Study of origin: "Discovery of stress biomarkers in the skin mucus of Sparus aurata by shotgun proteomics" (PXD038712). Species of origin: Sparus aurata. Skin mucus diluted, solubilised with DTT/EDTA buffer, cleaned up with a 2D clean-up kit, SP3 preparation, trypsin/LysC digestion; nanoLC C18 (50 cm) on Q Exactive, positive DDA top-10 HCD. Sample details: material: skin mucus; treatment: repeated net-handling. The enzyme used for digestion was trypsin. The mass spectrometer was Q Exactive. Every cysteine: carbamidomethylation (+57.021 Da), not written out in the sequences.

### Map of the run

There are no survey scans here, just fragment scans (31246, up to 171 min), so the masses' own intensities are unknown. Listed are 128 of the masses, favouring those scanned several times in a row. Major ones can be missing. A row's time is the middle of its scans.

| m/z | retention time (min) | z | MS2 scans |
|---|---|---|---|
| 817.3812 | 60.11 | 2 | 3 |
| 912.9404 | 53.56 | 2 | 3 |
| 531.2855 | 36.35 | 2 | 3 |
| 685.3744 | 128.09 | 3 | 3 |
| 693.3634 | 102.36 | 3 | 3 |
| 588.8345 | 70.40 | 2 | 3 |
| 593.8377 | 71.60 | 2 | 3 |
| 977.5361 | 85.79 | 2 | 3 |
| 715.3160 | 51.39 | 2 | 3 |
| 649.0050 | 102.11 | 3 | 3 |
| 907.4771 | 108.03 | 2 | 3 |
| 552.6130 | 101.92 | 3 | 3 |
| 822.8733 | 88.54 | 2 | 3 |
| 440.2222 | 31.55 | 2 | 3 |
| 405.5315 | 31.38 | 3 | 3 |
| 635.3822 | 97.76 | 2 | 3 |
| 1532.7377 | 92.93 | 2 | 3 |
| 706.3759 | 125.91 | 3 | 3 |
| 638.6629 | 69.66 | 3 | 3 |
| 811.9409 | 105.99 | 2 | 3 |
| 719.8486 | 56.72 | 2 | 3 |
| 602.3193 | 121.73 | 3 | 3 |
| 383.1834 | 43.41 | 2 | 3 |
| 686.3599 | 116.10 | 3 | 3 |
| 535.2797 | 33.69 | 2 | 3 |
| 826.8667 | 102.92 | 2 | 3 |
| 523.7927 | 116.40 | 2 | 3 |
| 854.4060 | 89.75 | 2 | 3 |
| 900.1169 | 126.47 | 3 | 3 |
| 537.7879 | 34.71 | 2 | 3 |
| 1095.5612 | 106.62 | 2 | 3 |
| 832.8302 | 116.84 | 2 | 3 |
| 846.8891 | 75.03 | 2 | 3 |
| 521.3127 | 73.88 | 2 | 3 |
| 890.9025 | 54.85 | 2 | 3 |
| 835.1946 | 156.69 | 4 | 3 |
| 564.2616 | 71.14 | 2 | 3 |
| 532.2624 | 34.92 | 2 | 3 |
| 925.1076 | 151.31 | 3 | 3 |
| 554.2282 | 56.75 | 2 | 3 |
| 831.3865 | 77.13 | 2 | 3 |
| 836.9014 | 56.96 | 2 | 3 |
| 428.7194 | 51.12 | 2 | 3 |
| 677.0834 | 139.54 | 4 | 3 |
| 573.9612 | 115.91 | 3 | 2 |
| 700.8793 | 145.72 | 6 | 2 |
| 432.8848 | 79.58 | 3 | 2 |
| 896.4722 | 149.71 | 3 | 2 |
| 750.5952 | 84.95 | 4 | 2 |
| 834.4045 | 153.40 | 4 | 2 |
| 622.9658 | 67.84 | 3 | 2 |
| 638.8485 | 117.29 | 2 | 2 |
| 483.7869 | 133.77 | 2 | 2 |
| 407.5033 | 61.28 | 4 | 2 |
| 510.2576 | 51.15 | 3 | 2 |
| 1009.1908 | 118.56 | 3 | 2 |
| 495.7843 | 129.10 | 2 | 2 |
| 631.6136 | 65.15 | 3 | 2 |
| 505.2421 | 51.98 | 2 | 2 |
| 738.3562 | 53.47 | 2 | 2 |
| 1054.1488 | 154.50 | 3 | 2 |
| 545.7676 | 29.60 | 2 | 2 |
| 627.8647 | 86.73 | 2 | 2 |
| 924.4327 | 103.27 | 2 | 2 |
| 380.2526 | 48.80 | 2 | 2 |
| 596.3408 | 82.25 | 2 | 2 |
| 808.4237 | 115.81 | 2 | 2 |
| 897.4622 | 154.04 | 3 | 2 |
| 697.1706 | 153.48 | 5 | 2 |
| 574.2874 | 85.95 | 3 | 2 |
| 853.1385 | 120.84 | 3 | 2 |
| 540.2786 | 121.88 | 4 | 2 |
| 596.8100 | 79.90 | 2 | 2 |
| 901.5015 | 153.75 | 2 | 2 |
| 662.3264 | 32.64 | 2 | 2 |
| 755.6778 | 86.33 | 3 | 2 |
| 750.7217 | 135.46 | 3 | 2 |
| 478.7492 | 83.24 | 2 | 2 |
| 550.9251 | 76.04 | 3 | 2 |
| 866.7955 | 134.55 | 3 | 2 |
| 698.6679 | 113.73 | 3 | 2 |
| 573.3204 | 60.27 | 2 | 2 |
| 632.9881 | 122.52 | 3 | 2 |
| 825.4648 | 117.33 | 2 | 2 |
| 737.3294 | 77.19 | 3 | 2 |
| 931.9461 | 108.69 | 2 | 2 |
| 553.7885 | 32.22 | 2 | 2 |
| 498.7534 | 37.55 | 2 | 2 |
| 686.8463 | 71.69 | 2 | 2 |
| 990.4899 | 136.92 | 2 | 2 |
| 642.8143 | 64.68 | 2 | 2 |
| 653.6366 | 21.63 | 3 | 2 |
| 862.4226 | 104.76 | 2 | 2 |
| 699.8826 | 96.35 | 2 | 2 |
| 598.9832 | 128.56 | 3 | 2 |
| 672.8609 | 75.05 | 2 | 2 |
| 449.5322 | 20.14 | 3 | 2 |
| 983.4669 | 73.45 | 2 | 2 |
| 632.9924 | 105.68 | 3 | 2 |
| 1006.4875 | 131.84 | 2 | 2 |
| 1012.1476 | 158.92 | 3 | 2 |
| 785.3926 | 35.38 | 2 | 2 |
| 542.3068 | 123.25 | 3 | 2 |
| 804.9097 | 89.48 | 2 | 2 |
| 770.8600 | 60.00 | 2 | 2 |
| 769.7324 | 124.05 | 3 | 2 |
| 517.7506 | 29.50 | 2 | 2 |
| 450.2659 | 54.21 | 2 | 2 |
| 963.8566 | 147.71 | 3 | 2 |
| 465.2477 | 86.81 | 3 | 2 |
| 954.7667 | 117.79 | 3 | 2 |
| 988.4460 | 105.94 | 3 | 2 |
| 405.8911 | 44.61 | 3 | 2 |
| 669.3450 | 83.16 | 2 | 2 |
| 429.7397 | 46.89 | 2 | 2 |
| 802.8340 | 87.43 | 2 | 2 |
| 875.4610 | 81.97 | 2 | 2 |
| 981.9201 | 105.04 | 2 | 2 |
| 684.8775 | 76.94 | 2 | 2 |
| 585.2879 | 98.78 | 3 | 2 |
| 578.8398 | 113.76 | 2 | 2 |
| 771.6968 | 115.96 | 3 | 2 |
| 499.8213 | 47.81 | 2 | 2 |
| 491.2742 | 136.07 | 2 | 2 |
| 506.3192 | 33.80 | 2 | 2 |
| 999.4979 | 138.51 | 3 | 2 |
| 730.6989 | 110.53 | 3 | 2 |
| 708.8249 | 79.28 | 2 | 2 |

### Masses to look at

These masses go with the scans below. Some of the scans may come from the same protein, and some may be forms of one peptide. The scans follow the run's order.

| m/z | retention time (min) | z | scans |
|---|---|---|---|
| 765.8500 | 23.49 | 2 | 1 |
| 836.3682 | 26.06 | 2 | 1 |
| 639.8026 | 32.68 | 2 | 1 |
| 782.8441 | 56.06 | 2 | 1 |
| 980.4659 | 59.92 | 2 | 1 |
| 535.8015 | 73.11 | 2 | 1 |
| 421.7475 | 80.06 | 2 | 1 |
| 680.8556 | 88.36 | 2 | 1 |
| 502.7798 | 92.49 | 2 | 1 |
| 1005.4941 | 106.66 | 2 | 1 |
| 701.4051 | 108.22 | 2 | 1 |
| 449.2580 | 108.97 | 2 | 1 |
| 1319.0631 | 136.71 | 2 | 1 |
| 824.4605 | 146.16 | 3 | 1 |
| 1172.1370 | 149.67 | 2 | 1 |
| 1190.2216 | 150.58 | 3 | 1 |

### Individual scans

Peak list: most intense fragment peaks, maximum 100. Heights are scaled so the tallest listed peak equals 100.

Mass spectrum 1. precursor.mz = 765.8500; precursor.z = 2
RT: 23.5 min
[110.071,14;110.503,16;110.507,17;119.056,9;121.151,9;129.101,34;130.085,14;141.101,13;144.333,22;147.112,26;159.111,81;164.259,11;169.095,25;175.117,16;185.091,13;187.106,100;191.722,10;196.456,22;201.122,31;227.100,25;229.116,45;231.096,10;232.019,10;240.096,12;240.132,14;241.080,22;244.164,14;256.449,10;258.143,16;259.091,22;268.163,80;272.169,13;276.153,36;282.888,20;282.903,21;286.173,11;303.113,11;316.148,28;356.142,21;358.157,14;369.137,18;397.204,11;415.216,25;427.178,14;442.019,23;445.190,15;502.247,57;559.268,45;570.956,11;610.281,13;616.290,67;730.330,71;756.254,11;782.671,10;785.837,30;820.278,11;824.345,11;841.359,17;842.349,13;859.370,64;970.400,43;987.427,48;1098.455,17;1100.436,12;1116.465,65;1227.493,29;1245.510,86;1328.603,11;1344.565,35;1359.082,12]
Call: VSVEEQENGGPEEK
Estimated probability: 99%
Other contenders: none in contention
Protein: Trafficking protein particle complex subunit 12 (TRAPPC12, A0A671VWS3)
Annotation: 147.112 -> y1, 276.153 -> y2, 502.247 -> y4, 559.268 -> y5, 616.290 -> y6, 730.330 -> y7, 859.370 -> y8, 987.427 -> y9, 1116.465 -> y10, 1245.510 -> y11, 187.106 -> b2, 286.173 -> b3, 415.216 -> b4, 129.101 -> y1-18, 130.085 -> y1-17, 258.143 -> y2-18, 841.359 -> y8-18, 842.349 -> y8-17, 970.400 -> y9-17, 1098.455 -> y10-18, 1227.493 -> y11-18, 169.095 -> b2-18, 268.163 -> b3-18, 397.204 -> b4-18, 159.111 -> a2, 201.122 -> int VE-28, 227.100 -> int PE, 229.116 -> int VE, 231.096 -> int EE-28, 241.080 -> int EE-18, 259.091 -> int EE, 316.148 -> int SVE, 356.142 -> int PEE, 358.157 -> int VEE, 445.190 -> int SVEE

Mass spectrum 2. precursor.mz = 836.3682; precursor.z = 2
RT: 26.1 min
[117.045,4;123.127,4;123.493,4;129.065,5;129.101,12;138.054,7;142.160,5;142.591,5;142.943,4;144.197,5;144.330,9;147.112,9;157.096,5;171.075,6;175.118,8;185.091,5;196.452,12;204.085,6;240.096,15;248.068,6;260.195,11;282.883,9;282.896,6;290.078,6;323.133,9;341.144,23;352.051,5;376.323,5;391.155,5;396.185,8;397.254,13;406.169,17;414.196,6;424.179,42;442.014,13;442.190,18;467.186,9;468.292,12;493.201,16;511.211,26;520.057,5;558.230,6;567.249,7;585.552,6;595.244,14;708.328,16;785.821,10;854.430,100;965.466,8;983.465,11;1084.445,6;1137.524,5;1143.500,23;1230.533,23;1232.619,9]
Call: (pyro)-QQTTSCEPSSDAHIK
Estimated probability: 99%
Other contenders: none in contention
Protein: Phosphatidylinositol 3-kinase regulatory subunit alpha (PIK3R1, A0A671WK11)
Annotation: 147.112 -> y1, 260.195 -> y2, 397.254 -> y3, 468.292 -> y4, 854.430 -> y8, 983.465 -> y9, 1143.500 -> y10, 1230.533 -> y11, 240.096 -> b2, 341.144 -> b3, 442.190 -> b4, 129.101 -> y1-18, 965.466 -> y9-18, 323.133 -> b3-18, 424.179 -> b4-18, 511.211 -> b5-18, 414.196 -> a4, 157.096 -> int PS-28, 185.091 -> int PS, 248.068 -> int SC, 290.078 -> int CE, 595.244 -> int PSSDAH

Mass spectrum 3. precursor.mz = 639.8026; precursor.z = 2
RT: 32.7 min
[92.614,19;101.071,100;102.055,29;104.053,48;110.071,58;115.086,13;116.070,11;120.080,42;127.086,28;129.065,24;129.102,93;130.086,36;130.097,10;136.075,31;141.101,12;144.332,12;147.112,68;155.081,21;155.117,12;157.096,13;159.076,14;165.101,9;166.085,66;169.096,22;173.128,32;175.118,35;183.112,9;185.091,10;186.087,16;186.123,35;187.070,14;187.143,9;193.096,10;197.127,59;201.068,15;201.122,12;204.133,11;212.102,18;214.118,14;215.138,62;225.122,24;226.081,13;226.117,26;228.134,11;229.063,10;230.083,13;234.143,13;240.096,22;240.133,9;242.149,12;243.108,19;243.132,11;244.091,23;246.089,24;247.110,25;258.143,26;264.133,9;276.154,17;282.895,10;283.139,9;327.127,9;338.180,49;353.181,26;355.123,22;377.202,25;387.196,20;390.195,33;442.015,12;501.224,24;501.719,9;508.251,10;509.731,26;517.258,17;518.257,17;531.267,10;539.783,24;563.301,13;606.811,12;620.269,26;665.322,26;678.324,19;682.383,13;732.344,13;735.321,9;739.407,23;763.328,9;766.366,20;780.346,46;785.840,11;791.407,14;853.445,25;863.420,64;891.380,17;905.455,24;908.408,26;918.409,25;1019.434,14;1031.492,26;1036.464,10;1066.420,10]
Call: ELQQDFQNEK
Estimated probability: 99%
Other contenders: none in contention
Protein: DNA primase (PRIM1, A0A671VRI4)
Annotation: 147.112 -> y1, 276.154 -> y2, 390.195 -> y3, 518.257 -> y4, 665.322 -> y5, 780.346 -> y6, 908.408 -> y7, 1036.464 -> y8, 243.132 -> b2, 129.102 -> y1-18, 130.086 -> y1-17, 258.143 -> y2-18, 501.224 -> y4-17, 763.328 -> y6-17, 891.380 -> y7-17, 1019.434 -> y8-17, 509.731 -> y8-18^2+, 225.122 -> b2-18, 353.181 -> b3-18, 102.055 -> a1, 215.138 -> a2, 101.071 -> Q immonium, 120.080 -> F immonium

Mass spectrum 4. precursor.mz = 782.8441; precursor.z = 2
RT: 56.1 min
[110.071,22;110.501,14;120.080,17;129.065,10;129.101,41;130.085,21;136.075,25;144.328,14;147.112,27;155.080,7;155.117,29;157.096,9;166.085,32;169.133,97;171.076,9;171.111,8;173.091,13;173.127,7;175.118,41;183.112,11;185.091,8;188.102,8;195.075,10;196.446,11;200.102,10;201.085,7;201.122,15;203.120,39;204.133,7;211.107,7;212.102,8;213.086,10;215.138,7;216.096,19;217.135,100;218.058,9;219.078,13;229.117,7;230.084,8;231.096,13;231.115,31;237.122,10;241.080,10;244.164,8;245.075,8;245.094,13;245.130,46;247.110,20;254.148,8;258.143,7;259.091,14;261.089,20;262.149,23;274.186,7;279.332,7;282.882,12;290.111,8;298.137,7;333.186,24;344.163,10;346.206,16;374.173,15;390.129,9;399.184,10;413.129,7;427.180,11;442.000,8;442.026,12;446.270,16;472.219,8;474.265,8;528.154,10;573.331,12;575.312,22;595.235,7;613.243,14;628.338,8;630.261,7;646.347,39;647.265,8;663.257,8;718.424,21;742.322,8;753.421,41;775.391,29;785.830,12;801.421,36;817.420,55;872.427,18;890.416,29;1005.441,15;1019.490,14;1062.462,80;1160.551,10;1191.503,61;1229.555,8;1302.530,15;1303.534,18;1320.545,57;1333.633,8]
Call: LMEEGDDEAELASR
Estimated probability: 99%
Other contenders: none in contention
Protein: Nucleolar protein 10 (NOL10, A0A671U7Z3)
Annotation: 175.118 -> y1, 262.149 -> y2, 333.186 -> y3, 446.270 -> y4, 575.312 -> y5, 646.347 -> y6, 775.391 -> y7, 890.416 -> y8, 1005.441 -> y9, 1062.462 -> y10, 1191.503 -> y11, 1320.545 -> y12, 245.130 -> b2, 374.173 -> b3, 1303.534 -> b12, 628.338 -> y6-18, 1302.530 -> y12-18, 217.135 -> a2, 390.129 -> int MEE
Looks chimeric with: VM(ox)ATDEVPMVQAQK [z=2] - 147.112 -> y1, 247.110 -> b2, 346.206 -> y3, 474.265 -> y4, 573.331 -> y5, 663.257 -> b6, 801.421 -> y7

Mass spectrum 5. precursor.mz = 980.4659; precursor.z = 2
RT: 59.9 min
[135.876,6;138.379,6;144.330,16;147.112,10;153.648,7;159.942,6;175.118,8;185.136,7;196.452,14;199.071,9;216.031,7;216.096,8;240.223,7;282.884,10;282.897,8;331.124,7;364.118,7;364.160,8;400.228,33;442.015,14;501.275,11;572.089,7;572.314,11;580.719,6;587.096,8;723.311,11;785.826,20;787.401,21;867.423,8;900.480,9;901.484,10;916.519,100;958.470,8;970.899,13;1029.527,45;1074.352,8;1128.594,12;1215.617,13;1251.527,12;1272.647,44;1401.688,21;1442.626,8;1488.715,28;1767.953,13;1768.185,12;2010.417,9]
Call: IGDDASEGSVELSQATPQR
Estimated probability: 99%
Other contenders: none in contention
Protein: C-Jun-amino-terminal kinase-interacting protein 4-like (si:dkey-17m8.1, A0A671Y3P3)
Annotation: 175.118 -> y1, 400.228 -> y3, 501.275 -> y4, 572.314 -> y5, 787.401 -> y7, 900.480 -> y8, 1029.527 -> y9, 1128.594 -> y10, 1215.617 -> y11, 1272.647 -> y12, 1401.688 -> y13, 1488.715 -> y14, 1442.626 -> b15-17, 901.484 -> y8 isotope

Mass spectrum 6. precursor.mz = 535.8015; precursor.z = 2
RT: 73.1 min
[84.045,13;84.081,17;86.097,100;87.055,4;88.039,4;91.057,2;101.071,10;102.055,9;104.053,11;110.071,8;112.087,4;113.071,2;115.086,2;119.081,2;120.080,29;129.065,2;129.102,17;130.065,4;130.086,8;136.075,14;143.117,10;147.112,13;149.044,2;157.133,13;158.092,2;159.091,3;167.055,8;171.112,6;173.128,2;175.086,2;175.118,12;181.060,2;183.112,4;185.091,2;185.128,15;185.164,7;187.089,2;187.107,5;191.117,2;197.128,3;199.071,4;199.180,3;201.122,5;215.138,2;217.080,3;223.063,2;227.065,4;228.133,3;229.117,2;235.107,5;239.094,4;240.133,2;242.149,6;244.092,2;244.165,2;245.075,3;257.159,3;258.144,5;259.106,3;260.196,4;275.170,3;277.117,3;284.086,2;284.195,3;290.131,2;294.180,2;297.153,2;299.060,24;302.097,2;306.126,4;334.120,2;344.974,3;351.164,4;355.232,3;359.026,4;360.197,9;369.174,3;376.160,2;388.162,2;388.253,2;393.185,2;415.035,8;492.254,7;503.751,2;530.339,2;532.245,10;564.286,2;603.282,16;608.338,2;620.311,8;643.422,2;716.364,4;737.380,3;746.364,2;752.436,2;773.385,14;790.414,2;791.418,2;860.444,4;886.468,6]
Call: ALLGLAGDGAGR
Estimated probability: 99%
Other contenders: none in contention
Protein: Striatin (STRN, A0A671UC45)
Annotation: 175.118 -> y1, 360.197 -> y4, 532.245 -> y6, 603.282 -> y7, 716.364 -> y8, 773.385 -> y9, 886.468 -> y10, 185.128 -> b2, 355.232 -> b4, 158.092 -> y1-17, 157.133 -> a2, 242.149 -> int GLA, 244.092 -> int AGD, 284.195 -> int LLG, 86.097 -> L/I immonium, 88.039 -> D immonium, 112.087 -> R-17 immonium

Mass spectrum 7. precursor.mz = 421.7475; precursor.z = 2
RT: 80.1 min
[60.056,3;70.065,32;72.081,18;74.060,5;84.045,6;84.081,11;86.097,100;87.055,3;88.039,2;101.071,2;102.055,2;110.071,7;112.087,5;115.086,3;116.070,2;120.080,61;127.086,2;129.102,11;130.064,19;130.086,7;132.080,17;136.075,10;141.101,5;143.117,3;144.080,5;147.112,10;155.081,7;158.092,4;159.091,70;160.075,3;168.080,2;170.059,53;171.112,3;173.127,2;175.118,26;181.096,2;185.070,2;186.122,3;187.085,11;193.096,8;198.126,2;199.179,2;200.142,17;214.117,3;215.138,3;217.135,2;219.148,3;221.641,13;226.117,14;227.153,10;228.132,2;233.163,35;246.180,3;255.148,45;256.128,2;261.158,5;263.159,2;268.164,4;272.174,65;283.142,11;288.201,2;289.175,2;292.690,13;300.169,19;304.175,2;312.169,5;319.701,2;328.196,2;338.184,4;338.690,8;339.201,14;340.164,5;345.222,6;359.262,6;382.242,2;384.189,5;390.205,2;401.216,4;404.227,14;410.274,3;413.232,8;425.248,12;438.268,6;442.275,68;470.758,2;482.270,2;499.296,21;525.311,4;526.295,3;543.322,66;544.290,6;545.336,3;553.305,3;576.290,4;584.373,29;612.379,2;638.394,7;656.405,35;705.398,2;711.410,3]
Call: WLTPGLR
Estimated probability: 99%
Other contenders: none in contention
Protein: B30.2/SPRY domain-containing protein (LOC115577963, A0A671WV91)
Annotation: 175.118 -> y1, 288.201 -> y2, 345.222 -> y3, 442.275 -> y4, 221.641 -> y4^2+, 543.322 -> y5, 656.405 -> y6, 300.169 -> b2, 401.216 -> b3, 158.092 -> y1-17, 328.196 -> y3-17, 425.248 -> y4-17, 525.311 -> y5-18, 526.295 -> y5-17, 263.159 -> y5-18^2+, 638.394 -> y6-18, 319.701 -> y6-18^2+, 272.174 -> a2, 413.232 -> precursor-17^2+, 127.086 -> int PG-28, 143.117 -> int GL-28, 155.081 -> int PG, 171.112 -> int GL, 215.138 -> int LT, 256.128 -> int TPG, 268.164 -> int PGL, 70.065 -> P immonium, 74.060 -> T immonium, 86.097 -> L/I immonium, 112.087 -> R-17 immonium, 159.091 -> W immonium

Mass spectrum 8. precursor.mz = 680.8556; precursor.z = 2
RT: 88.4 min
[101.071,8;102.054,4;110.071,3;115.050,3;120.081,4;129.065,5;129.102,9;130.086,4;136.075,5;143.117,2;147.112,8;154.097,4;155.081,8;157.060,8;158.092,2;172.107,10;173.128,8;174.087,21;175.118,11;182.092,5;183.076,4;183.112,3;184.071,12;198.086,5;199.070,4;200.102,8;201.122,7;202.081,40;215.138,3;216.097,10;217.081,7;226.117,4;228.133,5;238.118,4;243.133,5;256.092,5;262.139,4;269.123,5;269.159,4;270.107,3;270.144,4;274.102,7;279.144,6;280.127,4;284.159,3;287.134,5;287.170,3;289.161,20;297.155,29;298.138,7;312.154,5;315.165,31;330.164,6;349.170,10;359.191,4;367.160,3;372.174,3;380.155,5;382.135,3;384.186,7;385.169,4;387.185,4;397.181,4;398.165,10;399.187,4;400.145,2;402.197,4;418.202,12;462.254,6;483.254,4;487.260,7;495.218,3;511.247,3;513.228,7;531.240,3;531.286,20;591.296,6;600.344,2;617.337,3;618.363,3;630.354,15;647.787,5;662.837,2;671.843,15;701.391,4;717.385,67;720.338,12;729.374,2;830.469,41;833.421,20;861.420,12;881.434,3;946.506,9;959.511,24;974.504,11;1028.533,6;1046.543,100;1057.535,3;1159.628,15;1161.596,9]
Call: NSISEISVLEGGR
Estimated probability: 99%
Other contenders: none in contention
Protein: Actin-related protein 2/3 complex subunit (ARPC1B, A0A671U5M1)
Annotation: 175.118 -> y1, 289.161 -> y3, 418.202 -> y4, 531.286 -> y5, 630.354 -> y6, 717.385 -> y7, 830.469 -> y8, 959.511 -> y9, 1046.543 -> y10, 1159.628 -> y11, 202.081 -> b2, 315.165 -> b3, 402.197 -> b4, 531.240 -> b5, 158.092 -> y1-17, 1028.533 -> y10-18, 184.071 -> b2-18, 297.155 -> b3-18, 298.138 -> b3-17, 384.186 -> b4-18, 385.169 -> b4-17, 513.228 -> b5-18, 174.087 -> a2, 287.170 -> a3, 671.843 -> precursor-18^2+, 115.050 -> int GG, 173.128 -> int SI-28, 183.112 -> int SI-18, 199.070 -> int SE-18, 201.122 -> int SI, 215.138 -> int EI-28, 217.081 -> int SE, 243.133 -> int EI, 312.154 -> int ISE-18, 330.164 -> int ISE, 102.054 -> E immonium

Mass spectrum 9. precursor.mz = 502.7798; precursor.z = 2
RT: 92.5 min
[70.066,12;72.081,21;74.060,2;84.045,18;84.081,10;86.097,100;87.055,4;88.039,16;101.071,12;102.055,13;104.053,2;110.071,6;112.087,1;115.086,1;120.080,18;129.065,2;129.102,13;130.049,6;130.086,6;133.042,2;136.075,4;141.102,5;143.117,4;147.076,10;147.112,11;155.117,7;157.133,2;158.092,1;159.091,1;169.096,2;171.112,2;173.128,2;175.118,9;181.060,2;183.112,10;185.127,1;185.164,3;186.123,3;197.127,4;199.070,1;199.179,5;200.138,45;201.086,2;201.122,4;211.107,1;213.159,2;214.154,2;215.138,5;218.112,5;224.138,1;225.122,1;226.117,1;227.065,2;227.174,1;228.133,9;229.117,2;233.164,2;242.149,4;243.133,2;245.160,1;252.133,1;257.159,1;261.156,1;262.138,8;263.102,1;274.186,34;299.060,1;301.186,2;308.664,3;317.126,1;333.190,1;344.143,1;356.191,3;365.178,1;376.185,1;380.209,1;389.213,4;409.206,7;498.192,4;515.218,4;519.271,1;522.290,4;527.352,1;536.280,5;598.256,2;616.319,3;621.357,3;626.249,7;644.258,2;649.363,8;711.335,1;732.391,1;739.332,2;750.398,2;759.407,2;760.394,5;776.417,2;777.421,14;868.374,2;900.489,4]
Call: NIQLFDVR
Estimated probability: 99%
Other contenders: none in contention
Protein: Thiosulfate:glutathione sulfurtransferase-like (si:ch211-161h7.8, A0A671W8U0)
Annotation: 175.118 -> y1, 274.186 -> y2, 389.213 -> y3, 536.280 -> y4, 649.363 -> y5, 777.421 -> y6, 228.133 -> b2, 356.191 -> b3, 158.092 -> y1-17, 257.159 -> y2-17, 759.407 -> y6-18, 760.394 -> y6-17, 380.209 -> y6-18^2+, 211.107 -> b2-17, 87.055 -> a1, 200.138 -> a2, 214.154 -> int IQ-28, 233.164 -> int LF-28, 242.149 -> int IQ, 261.156 -> int LF, 263.102 -> int FD, 376.185 -> int LFD, 72.081 -> V immonium, 84.045 -> Q-17 immonium, 86.097 -> L/I immonium, 88.039 -> D immonium, 101.071 -> Q immonium, 112.087 -> R-17 immonium, 120.080 -> F immonium
Looks chimeric with: EDDRQLEVLFDK [z=3] - 147.112 -> y1, 262.138 -> y2, 409.206 -> y3, 522.290 -> y4, 621.357 -> y5, 644.258 -> b5, 750.398 -> y6

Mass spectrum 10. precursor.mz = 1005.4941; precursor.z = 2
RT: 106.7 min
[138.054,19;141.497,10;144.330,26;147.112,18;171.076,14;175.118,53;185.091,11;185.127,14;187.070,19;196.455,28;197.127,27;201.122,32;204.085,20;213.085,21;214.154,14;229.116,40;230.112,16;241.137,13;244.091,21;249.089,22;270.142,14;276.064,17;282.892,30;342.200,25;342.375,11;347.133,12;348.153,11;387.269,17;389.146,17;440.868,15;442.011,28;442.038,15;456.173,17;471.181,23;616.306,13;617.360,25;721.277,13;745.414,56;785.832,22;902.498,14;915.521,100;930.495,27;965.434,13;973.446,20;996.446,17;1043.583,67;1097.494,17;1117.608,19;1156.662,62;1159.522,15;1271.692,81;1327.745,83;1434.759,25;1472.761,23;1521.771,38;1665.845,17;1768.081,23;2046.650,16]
Call: GGETGSSYDLQGIQTELVR
Estimated probability: 99%
Other contenders: none in contention
Protein: Uncharacterized protein (A0A671XHH6)
Annotation: 175.118 -> y1, 387.269 -> y3, 617.360 -> y5, 745.414 -> y6, 915.521 -> y8, 1043.583 -> y9, 1156.662 -> y10, 1271.692 -> y11, 1434.759 -> y12, 1521.771 -> y13, 1665.845 -> y15, 244.091 -> b3, 471.181 -> b6-18, 721.277 -> b8-18, 342.200 -> int ELV

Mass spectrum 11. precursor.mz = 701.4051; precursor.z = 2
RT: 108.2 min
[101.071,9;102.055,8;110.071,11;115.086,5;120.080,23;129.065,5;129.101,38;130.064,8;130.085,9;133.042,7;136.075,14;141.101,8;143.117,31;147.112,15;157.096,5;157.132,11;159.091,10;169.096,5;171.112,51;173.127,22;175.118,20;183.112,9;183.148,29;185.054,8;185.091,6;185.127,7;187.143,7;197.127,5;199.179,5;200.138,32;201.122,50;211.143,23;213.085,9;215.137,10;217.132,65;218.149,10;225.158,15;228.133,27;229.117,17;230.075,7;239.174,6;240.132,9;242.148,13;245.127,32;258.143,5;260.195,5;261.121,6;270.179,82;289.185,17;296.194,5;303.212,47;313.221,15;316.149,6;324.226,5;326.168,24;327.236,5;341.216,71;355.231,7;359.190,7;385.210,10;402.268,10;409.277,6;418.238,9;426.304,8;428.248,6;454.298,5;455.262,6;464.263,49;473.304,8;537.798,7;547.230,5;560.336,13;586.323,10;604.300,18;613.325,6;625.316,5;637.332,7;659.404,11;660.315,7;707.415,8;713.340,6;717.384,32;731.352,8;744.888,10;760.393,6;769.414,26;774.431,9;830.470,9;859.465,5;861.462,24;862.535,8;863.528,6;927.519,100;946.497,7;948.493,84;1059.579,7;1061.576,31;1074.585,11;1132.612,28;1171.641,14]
Call: GLVAISSDVSALAAK
Estimated probability: 90%
Other contenders: none in contention
Protein: Acetyltransferase component of pyruvate dehydrogenase complex (DLAT, A0A671VAA6)
Annotation: 147.112 -> y1, 218.149 -> y2, 289.185 -> y3, 402.268 -> y4, 473.304 -> y5, 560.336 -> y6, 659.404 -> y7, 774.431 -> y8, 861.462 -> y9, 948.493 -> y10, 1061.576 -> y11, 1132.612 -> y12, 171.112 -> b2, 270.179 -> b3, 341.216 -> b4, 454.298 -> b5, 129.101 -> y1-18, 130.085 -> y1-17, 200.138 -> y2-18, 201.122 -> y2-17, 143.117 -> a2, 313.221 -> a4, 426.304 -> a5, 240.132 -> int VSA-18, 258.143 -> int VSA, 359.190 -> int AISS
Looks chimeric with: DLPFPIIADDKR [z=2] - 175.118 -> y1, 229.117 -> b2, 303.212 -> y2, 326.168 -> b3, 418.238 -> y3, 604.300 -> y5, 717.384 -> y6, 830.470 -> y7, 927.519 -> y8, 1074.585 -> y9, 1171.641 -> y10

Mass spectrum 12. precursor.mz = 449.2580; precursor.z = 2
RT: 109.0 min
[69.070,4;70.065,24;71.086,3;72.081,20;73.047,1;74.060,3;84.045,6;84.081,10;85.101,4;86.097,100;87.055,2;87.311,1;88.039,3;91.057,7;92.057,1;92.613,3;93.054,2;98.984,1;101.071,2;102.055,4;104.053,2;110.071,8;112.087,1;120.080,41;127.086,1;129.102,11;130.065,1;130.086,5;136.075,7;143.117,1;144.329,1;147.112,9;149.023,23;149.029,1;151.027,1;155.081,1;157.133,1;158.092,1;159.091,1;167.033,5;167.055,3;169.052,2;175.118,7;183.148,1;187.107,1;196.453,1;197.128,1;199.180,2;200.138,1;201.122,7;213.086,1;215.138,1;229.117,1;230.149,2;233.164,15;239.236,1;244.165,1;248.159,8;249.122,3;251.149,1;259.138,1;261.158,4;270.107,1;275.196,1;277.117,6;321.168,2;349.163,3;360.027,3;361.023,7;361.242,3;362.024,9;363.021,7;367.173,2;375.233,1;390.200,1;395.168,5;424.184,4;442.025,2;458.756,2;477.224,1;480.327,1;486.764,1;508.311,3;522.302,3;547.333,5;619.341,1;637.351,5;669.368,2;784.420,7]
Call: IFEFLTK
Estimated probability: 85%
Other contenders: LFEFLTK (confidence 10%)
Protein: D-dopachrome decarboxylase (ddt, A0A671V1Z6)
Annotation under the best match: 147.112 -> y1, 248.159 -> y2, 361.242 -> y3, 508.311 -> y4, 637.351 -> y5, 784.420 -> y6, 261.158 -> b2, 390.200 -> b3, 129.102 -> y1-18, 130.086 -> y1-17, 230.149 -> y2-18, 619.341 -> y5-18, 233.164 -> a2, 197.128 -> int LT-18, 215.138 -> int LT, 249.122 -> int FE-28, 277.117 -> int FE, 424.184 -> int FEF, 74.060 -> T immonium, 84.045 -> E-18 immonium, 84.081 -> K-17 immonium, 86.097 -> L/I immonium, 102.055 -> E immonium, 120.080 -> F immonium

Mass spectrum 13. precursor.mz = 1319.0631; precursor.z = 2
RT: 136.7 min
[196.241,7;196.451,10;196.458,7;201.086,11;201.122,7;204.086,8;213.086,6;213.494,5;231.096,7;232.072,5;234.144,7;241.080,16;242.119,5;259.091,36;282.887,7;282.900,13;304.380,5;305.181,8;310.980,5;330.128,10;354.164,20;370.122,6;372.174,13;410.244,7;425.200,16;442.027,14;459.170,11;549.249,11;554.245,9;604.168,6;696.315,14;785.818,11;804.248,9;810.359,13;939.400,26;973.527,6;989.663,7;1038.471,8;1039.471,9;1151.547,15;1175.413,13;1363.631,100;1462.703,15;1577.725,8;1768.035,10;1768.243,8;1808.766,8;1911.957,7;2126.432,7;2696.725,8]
Call: EEIAEEEDDDVPDLVENFDEASK
Estimated probability: 99%
Other contenders: none in contention
Protein: Transcription factor BTF3 (LOC115571890, A0A671VFF9)
Annotation: 234.144 -> y2, 305.181 -> y3, 549.249 -> y5, 696.315 -> y6, 810.359 -> y7, 939.400 -> y8, 1038.471 -> y9, 1151.547 -> y10, 1363.631 -> y12, 1462.703 -> y13, 1577.725 -> y14, 259.091 -> b2, 372.174 -> b3, 1175.413 -> b10, 241.080 -> b2-18, 354.164 -> b3-18, 425.200 -> b4-18, 554.245 -> b5-18, 231.096 -> a2, 201.086 -> int AE, 213.086 -> int PD, 330.128 -> int AEE, 459.170 -> int AEEE, 1039.471 -> y9 isotope

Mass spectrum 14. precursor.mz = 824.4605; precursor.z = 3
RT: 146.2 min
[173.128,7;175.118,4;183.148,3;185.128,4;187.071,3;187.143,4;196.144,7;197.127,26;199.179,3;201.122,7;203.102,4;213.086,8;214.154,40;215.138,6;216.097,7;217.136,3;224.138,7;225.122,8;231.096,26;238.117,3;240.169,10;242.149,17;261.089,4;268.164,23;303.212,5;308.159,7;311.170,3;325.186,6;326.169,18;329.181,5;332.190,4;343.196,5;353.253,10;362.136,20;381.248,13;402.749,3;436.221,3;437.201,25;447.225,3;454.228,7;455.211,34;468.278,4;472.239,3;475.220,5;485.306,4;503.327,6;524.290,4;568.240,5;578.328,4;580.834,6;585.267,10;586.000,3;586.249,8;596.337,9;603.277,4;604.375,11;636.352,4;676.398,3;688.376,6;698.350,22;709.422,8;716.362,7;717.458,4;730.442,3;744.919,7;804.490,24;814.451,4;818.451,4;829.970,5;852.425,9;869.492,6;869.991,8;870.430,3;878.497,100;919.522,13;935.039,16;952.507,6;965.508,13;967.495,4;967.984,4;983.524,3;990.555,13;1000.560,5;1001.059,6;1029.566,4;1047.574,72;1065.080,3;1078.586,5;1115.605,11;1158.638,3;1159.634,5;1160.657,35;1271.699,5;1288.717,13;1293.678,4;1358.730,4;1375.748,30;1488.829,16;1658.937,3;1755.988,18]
Call: QLTEMLPGILSQLGADSLTSLRK
Estimated probability: 90%
Other contenders: none in contention
Protein: Transcription factor BTF3 (LOC115571890, A0A671VFF9)
Annotation: 303.212 -> y2, 503.327 -> y4, 604.375 -> y5, 717.458 -> y6, 804.490 -> y7, 402.749 -> y7^2+, 919.522 -> y8, 990.555 -> y9, 1047.574 -> y10, 524.290 -> y10^2+, 1160.657 -> y11, 580.834 -> y11^2+, 1288.717 -> y12, 1375.748 -> y13, 688.376 -> y13^2+, 1488.829 -> y14, 744.919 -> y14^2+, 1658.937 -> y16, 829.970 -> y16^2+, 1755.988 -> y17, 878.497 -> y17^2+, 935.039 -> y18^2+, 1000.560 -> y19^2+, 1065.080 -> y20^2+, 1115.605 -> y21^2+, 242.149 -> b2, 343.196 -> b3, 472.239 -> b4, 603.277 -> b5, 716.362 -> b6, 870.430 -> b8, 983.524 -> b9, 1029.566 -> y10-18, 1271.699 -> y12-17, 636.352 -> y12-17^2+, 1358.730 -> y13-17, 869.492 -> y17-18^2+, 869.991 -> y17-17^2+, 224.138 -> b2-18, 225.122 -> b2-17, 325.186 -> b3-18, 326.169 -> b3-17, 454.228 -> b4-18, 455.211 -> b4-17, 585.267 -> b5-18, 586.249 -> b5-17, 698.350 -> b6-18, 852.425 -> b8-18, 965.508 -> b9-18, 1078.586 -> b10-18, 1293.678 -> b12-18, 214.154 -> a2, 818.451 -> precursor-18^3+, 173.128 -> int LS-28, 187.071 -> int AD, 187.143 -> int LT-28, 197.127 -> int LT-18, 201.122 -> int LS, 203.102 -> int TE-28, 213.086 -> int TE-18, 215.138 -> int LT, 216.097 -> int SQ, 231.096 -> int TE, 261.089 -> int EM, 268.164 -> int LPG, 311.170 -> int LSQ-18, 329.181 -> int LSQ, 362.136 -> int TEM, 381.248 -> int LPGI, 468.278 -> int PGILS, 475.220 -> int LTEM, 596.337 -> int PGILSQ, 1001.059 -> y19^2+ isotope

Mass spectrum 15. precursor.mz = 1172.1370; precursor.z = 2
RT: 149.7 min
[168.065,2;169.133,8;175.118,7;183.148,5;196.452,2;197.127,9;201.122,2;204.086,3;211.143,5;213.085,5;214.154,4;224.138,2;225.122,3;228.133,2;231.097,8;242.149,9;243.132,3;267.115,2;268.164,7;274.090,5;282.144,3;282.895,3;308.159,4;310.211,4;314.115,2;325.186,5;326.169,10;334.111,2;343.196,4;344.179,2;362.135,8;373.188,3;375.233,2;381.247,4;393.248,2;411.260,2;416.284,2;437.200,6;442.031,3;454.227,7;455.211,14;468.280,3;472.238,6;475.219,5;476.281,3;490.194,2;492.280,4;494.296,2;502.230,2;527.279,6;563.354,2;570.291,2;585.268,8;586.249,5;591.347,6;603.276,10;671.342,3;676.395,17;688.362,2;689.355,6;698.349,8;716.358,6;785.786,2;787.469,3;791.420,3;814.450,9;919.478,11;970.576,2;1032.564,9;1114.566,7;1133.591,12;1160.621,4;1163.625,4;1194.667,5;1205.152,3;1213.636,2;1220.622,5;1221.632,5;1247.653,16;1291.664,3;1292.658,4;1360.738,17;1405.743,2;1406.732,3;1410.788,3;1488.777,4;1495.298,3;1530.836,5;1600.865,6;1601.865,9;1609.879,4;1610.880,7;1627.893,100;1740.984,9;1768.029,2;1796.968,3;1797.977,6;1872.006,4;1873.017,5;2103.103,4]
Relative to scan 14, this peptide measures about 128.10 Da lighter. The peaks in common include scan 14's b2, b3, b4, b5 and b6. Shifted by that mass: scan 14's y2 to 175.118 (y1 here), y4 to 375.233 (y3 here), y5 to 476.281 (y4 here), y7 to 676.395 (y6 here), y8 to 791.420 (y7 here).
Call: QLTEMLPGILSQLGADSLTSLR
Estimated probability: 99%
Other contenders: none in contention
Protein: Transcription factor BTF3 (LOC115571890, A0A671VFF9)
Annotation: 175.118 -> y1, 375.233 -> y3, 476.281 -> y4, 676.395 -> y6, 791.420 -> y7, 919.478 -> y9, 1032.564 -> y10, 1160.621 -> y11, 1247.653 -> y12, 1360.738 -> y13, 1530.836 -> y15, 1627.893 -> y16, 814.450 -> y16^2+, 1740.984 -> y17, 1872.006 -> y18, 242.149 -> b2, 343.196 -> b3, 472.238 -> b4, 603.276 -> b5, 716.358 -> b6, 1609.879 -> y16-18, 1610.880 -> y16-17, 224.138 -> b2-18, 225.122 -> b2-17, 325.186 -> b3-18, 326.169 -> b3-17, 454.227 -> b4-18, 455.211 -> b4-17, 585.268 -> b5-18, 586.249 -> b5-17, 698.349 -> b6-18, 214.154 -> a2, 688.362 -> a6, 183.148 -> int LP-28, 201.122 -> int LS, 211.143 -> int LP, 213.085 -> int TE-18, 231.097 -> int TE, 268.164 -> int LPG, 344.179 -> int LTE, 362.135 -> int TEM, 381.247 -> int LPGI, 468.280 -> int PGILS, 475.219 -> int LTEM, 1873.017 -> y18 isotope

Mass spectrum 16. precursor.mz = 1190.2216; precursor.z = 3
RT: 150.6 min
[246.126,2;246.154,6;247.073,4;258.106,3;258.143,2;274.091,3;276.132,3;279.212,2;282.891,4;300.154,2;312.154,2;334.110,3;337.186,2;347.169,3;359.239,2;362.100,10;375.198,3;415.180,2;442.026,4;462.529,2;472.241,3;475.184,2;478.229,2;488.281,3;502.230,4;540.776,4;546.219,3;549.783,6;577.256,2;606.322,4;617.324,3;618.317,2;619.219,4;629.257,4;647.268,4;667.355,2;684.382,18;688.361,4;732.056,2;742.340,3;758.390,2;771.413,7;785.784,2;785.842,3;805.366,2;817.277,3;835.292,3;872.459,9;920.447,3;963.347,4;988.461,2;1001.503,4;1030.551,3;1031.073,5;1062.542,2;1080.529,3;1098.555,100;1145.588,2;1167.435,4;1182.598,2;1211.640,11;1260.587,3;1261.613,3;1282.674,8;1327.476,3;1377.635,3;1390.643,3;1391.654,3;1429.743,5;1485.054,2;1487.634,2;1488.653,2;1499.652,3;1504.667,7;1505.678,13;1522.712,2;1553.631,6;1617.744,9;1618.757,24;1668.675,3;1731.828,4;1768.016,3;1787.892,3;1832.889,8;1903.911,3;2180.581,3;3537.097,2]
Call: AETDSDSEQGFCLLDLTEQFALPETSPPMLAR
Estimated probability: 99%
Other contenders: none in contention
Protein: Phosphatidylinositol 3-kinase regulatory subunit alpha (PIK3R1, A0A671WK11)
Annotation: 246.154 -> y2, 359.239 -> y3, 684.382 -> y6, 771.413 -> y7, 872.459 -> y8, 1001.503 -> y9, 1098.555 -> y10, 549.783 -> y10^2+, 1211.640 -> y11, 606.322 -> y11^2+, 1282.674 -> y12, 1429.743 -> y13, 1787.892 -> y16, 619.219 -> b6, 835.292 -> b8, 963.347 -> b9, 1167.435 -> b11, 1327.476 -> b12, 1553.631 -> b14, 1668.675 -> b15, 667.355 -> y6-17, 540.776 -> y10-18^2+, 817.277 -> b8-18, 258.106 -> int EQ, 276.132 -> int QF, 347.169 -> int QFA, 415.180 -> int PETS, 472.241 -> int LTEQ, 502.230 -> int CLLD

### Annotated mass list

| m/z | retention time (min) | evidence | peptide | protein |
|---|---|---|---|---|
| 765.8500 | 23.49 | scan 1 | VSVEEQENGGPEEK | TRAPPC12 |
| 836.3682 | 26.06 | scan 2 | (pyro)-QQTTSCEPSSDAHIK | PIK3R1 |
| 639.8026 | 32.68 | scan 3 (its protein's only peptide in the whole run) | ELQQDFQNEK | PRIM1 (rests on one peptide) |
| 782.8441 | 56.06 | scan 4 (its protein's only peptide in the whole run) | LMEEGDDEAELASR | NOL10 (rests on one peptide) |
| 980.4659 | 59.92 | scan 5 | IGDDASEGSVELSQATPQR | si:dkey-17m8.1 |
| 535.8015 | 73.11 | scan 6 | ALLGLAGDGAGR | STRN |
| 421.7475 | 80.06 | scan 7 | WLTPGLR | B30.2/SPRY domain-containing protein (A0A671WV91) |
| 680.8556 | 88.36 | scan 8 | NSISEISVLEGGR | ARPC1B |
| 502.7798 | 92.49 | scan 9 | NIQLFDVR | si:ch211-161h7.8 |
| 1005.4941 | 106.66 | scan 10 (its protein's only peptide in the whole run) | GGETGSSYDLQGIQTELVR | Uncharacterized protein (A0A671XHH6) (rests on one peptide) |
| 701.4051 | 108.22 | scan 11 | GLVAISSDVSALAAK | DLAT |
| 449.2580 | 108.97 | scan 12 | IFEFLTK | ddt |
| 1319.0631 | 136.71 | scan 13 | EEIAEEEDDDVPDLVENFDEASK | Transcription factor BTF3 (A0A671VFF9) |
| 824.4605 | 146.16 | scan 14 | QLTEMLPGILSQLGADSLTSLRK | Transcription factor BTF3 (A0A671VFF9) |
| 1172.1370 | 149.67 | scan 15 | QLTEMLPGILSQLGADSLTSLR | Transcription factor BTF3 (A0A671VFF9) |
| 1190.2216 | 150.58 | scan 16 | AETDSDSEQGFCLLDLTEQFALPETSPPMLAR | PIK3R1 |

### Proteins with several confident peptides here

- Scans 2 and 16: 2 peptides of Phosphatidylinositol 3-kinase regulatory subunit alpha (PIK3R1, A0A671WK11). These scans cover residues 104-135 and 285-299 of its 737 residues.
- Scans 13, 14 and 15: 3 peptides of Transcription factor BTF3 (LOC115571890, A0A671VFF9). These scans cover residues 93-115 and 132-154 of its 158 residues.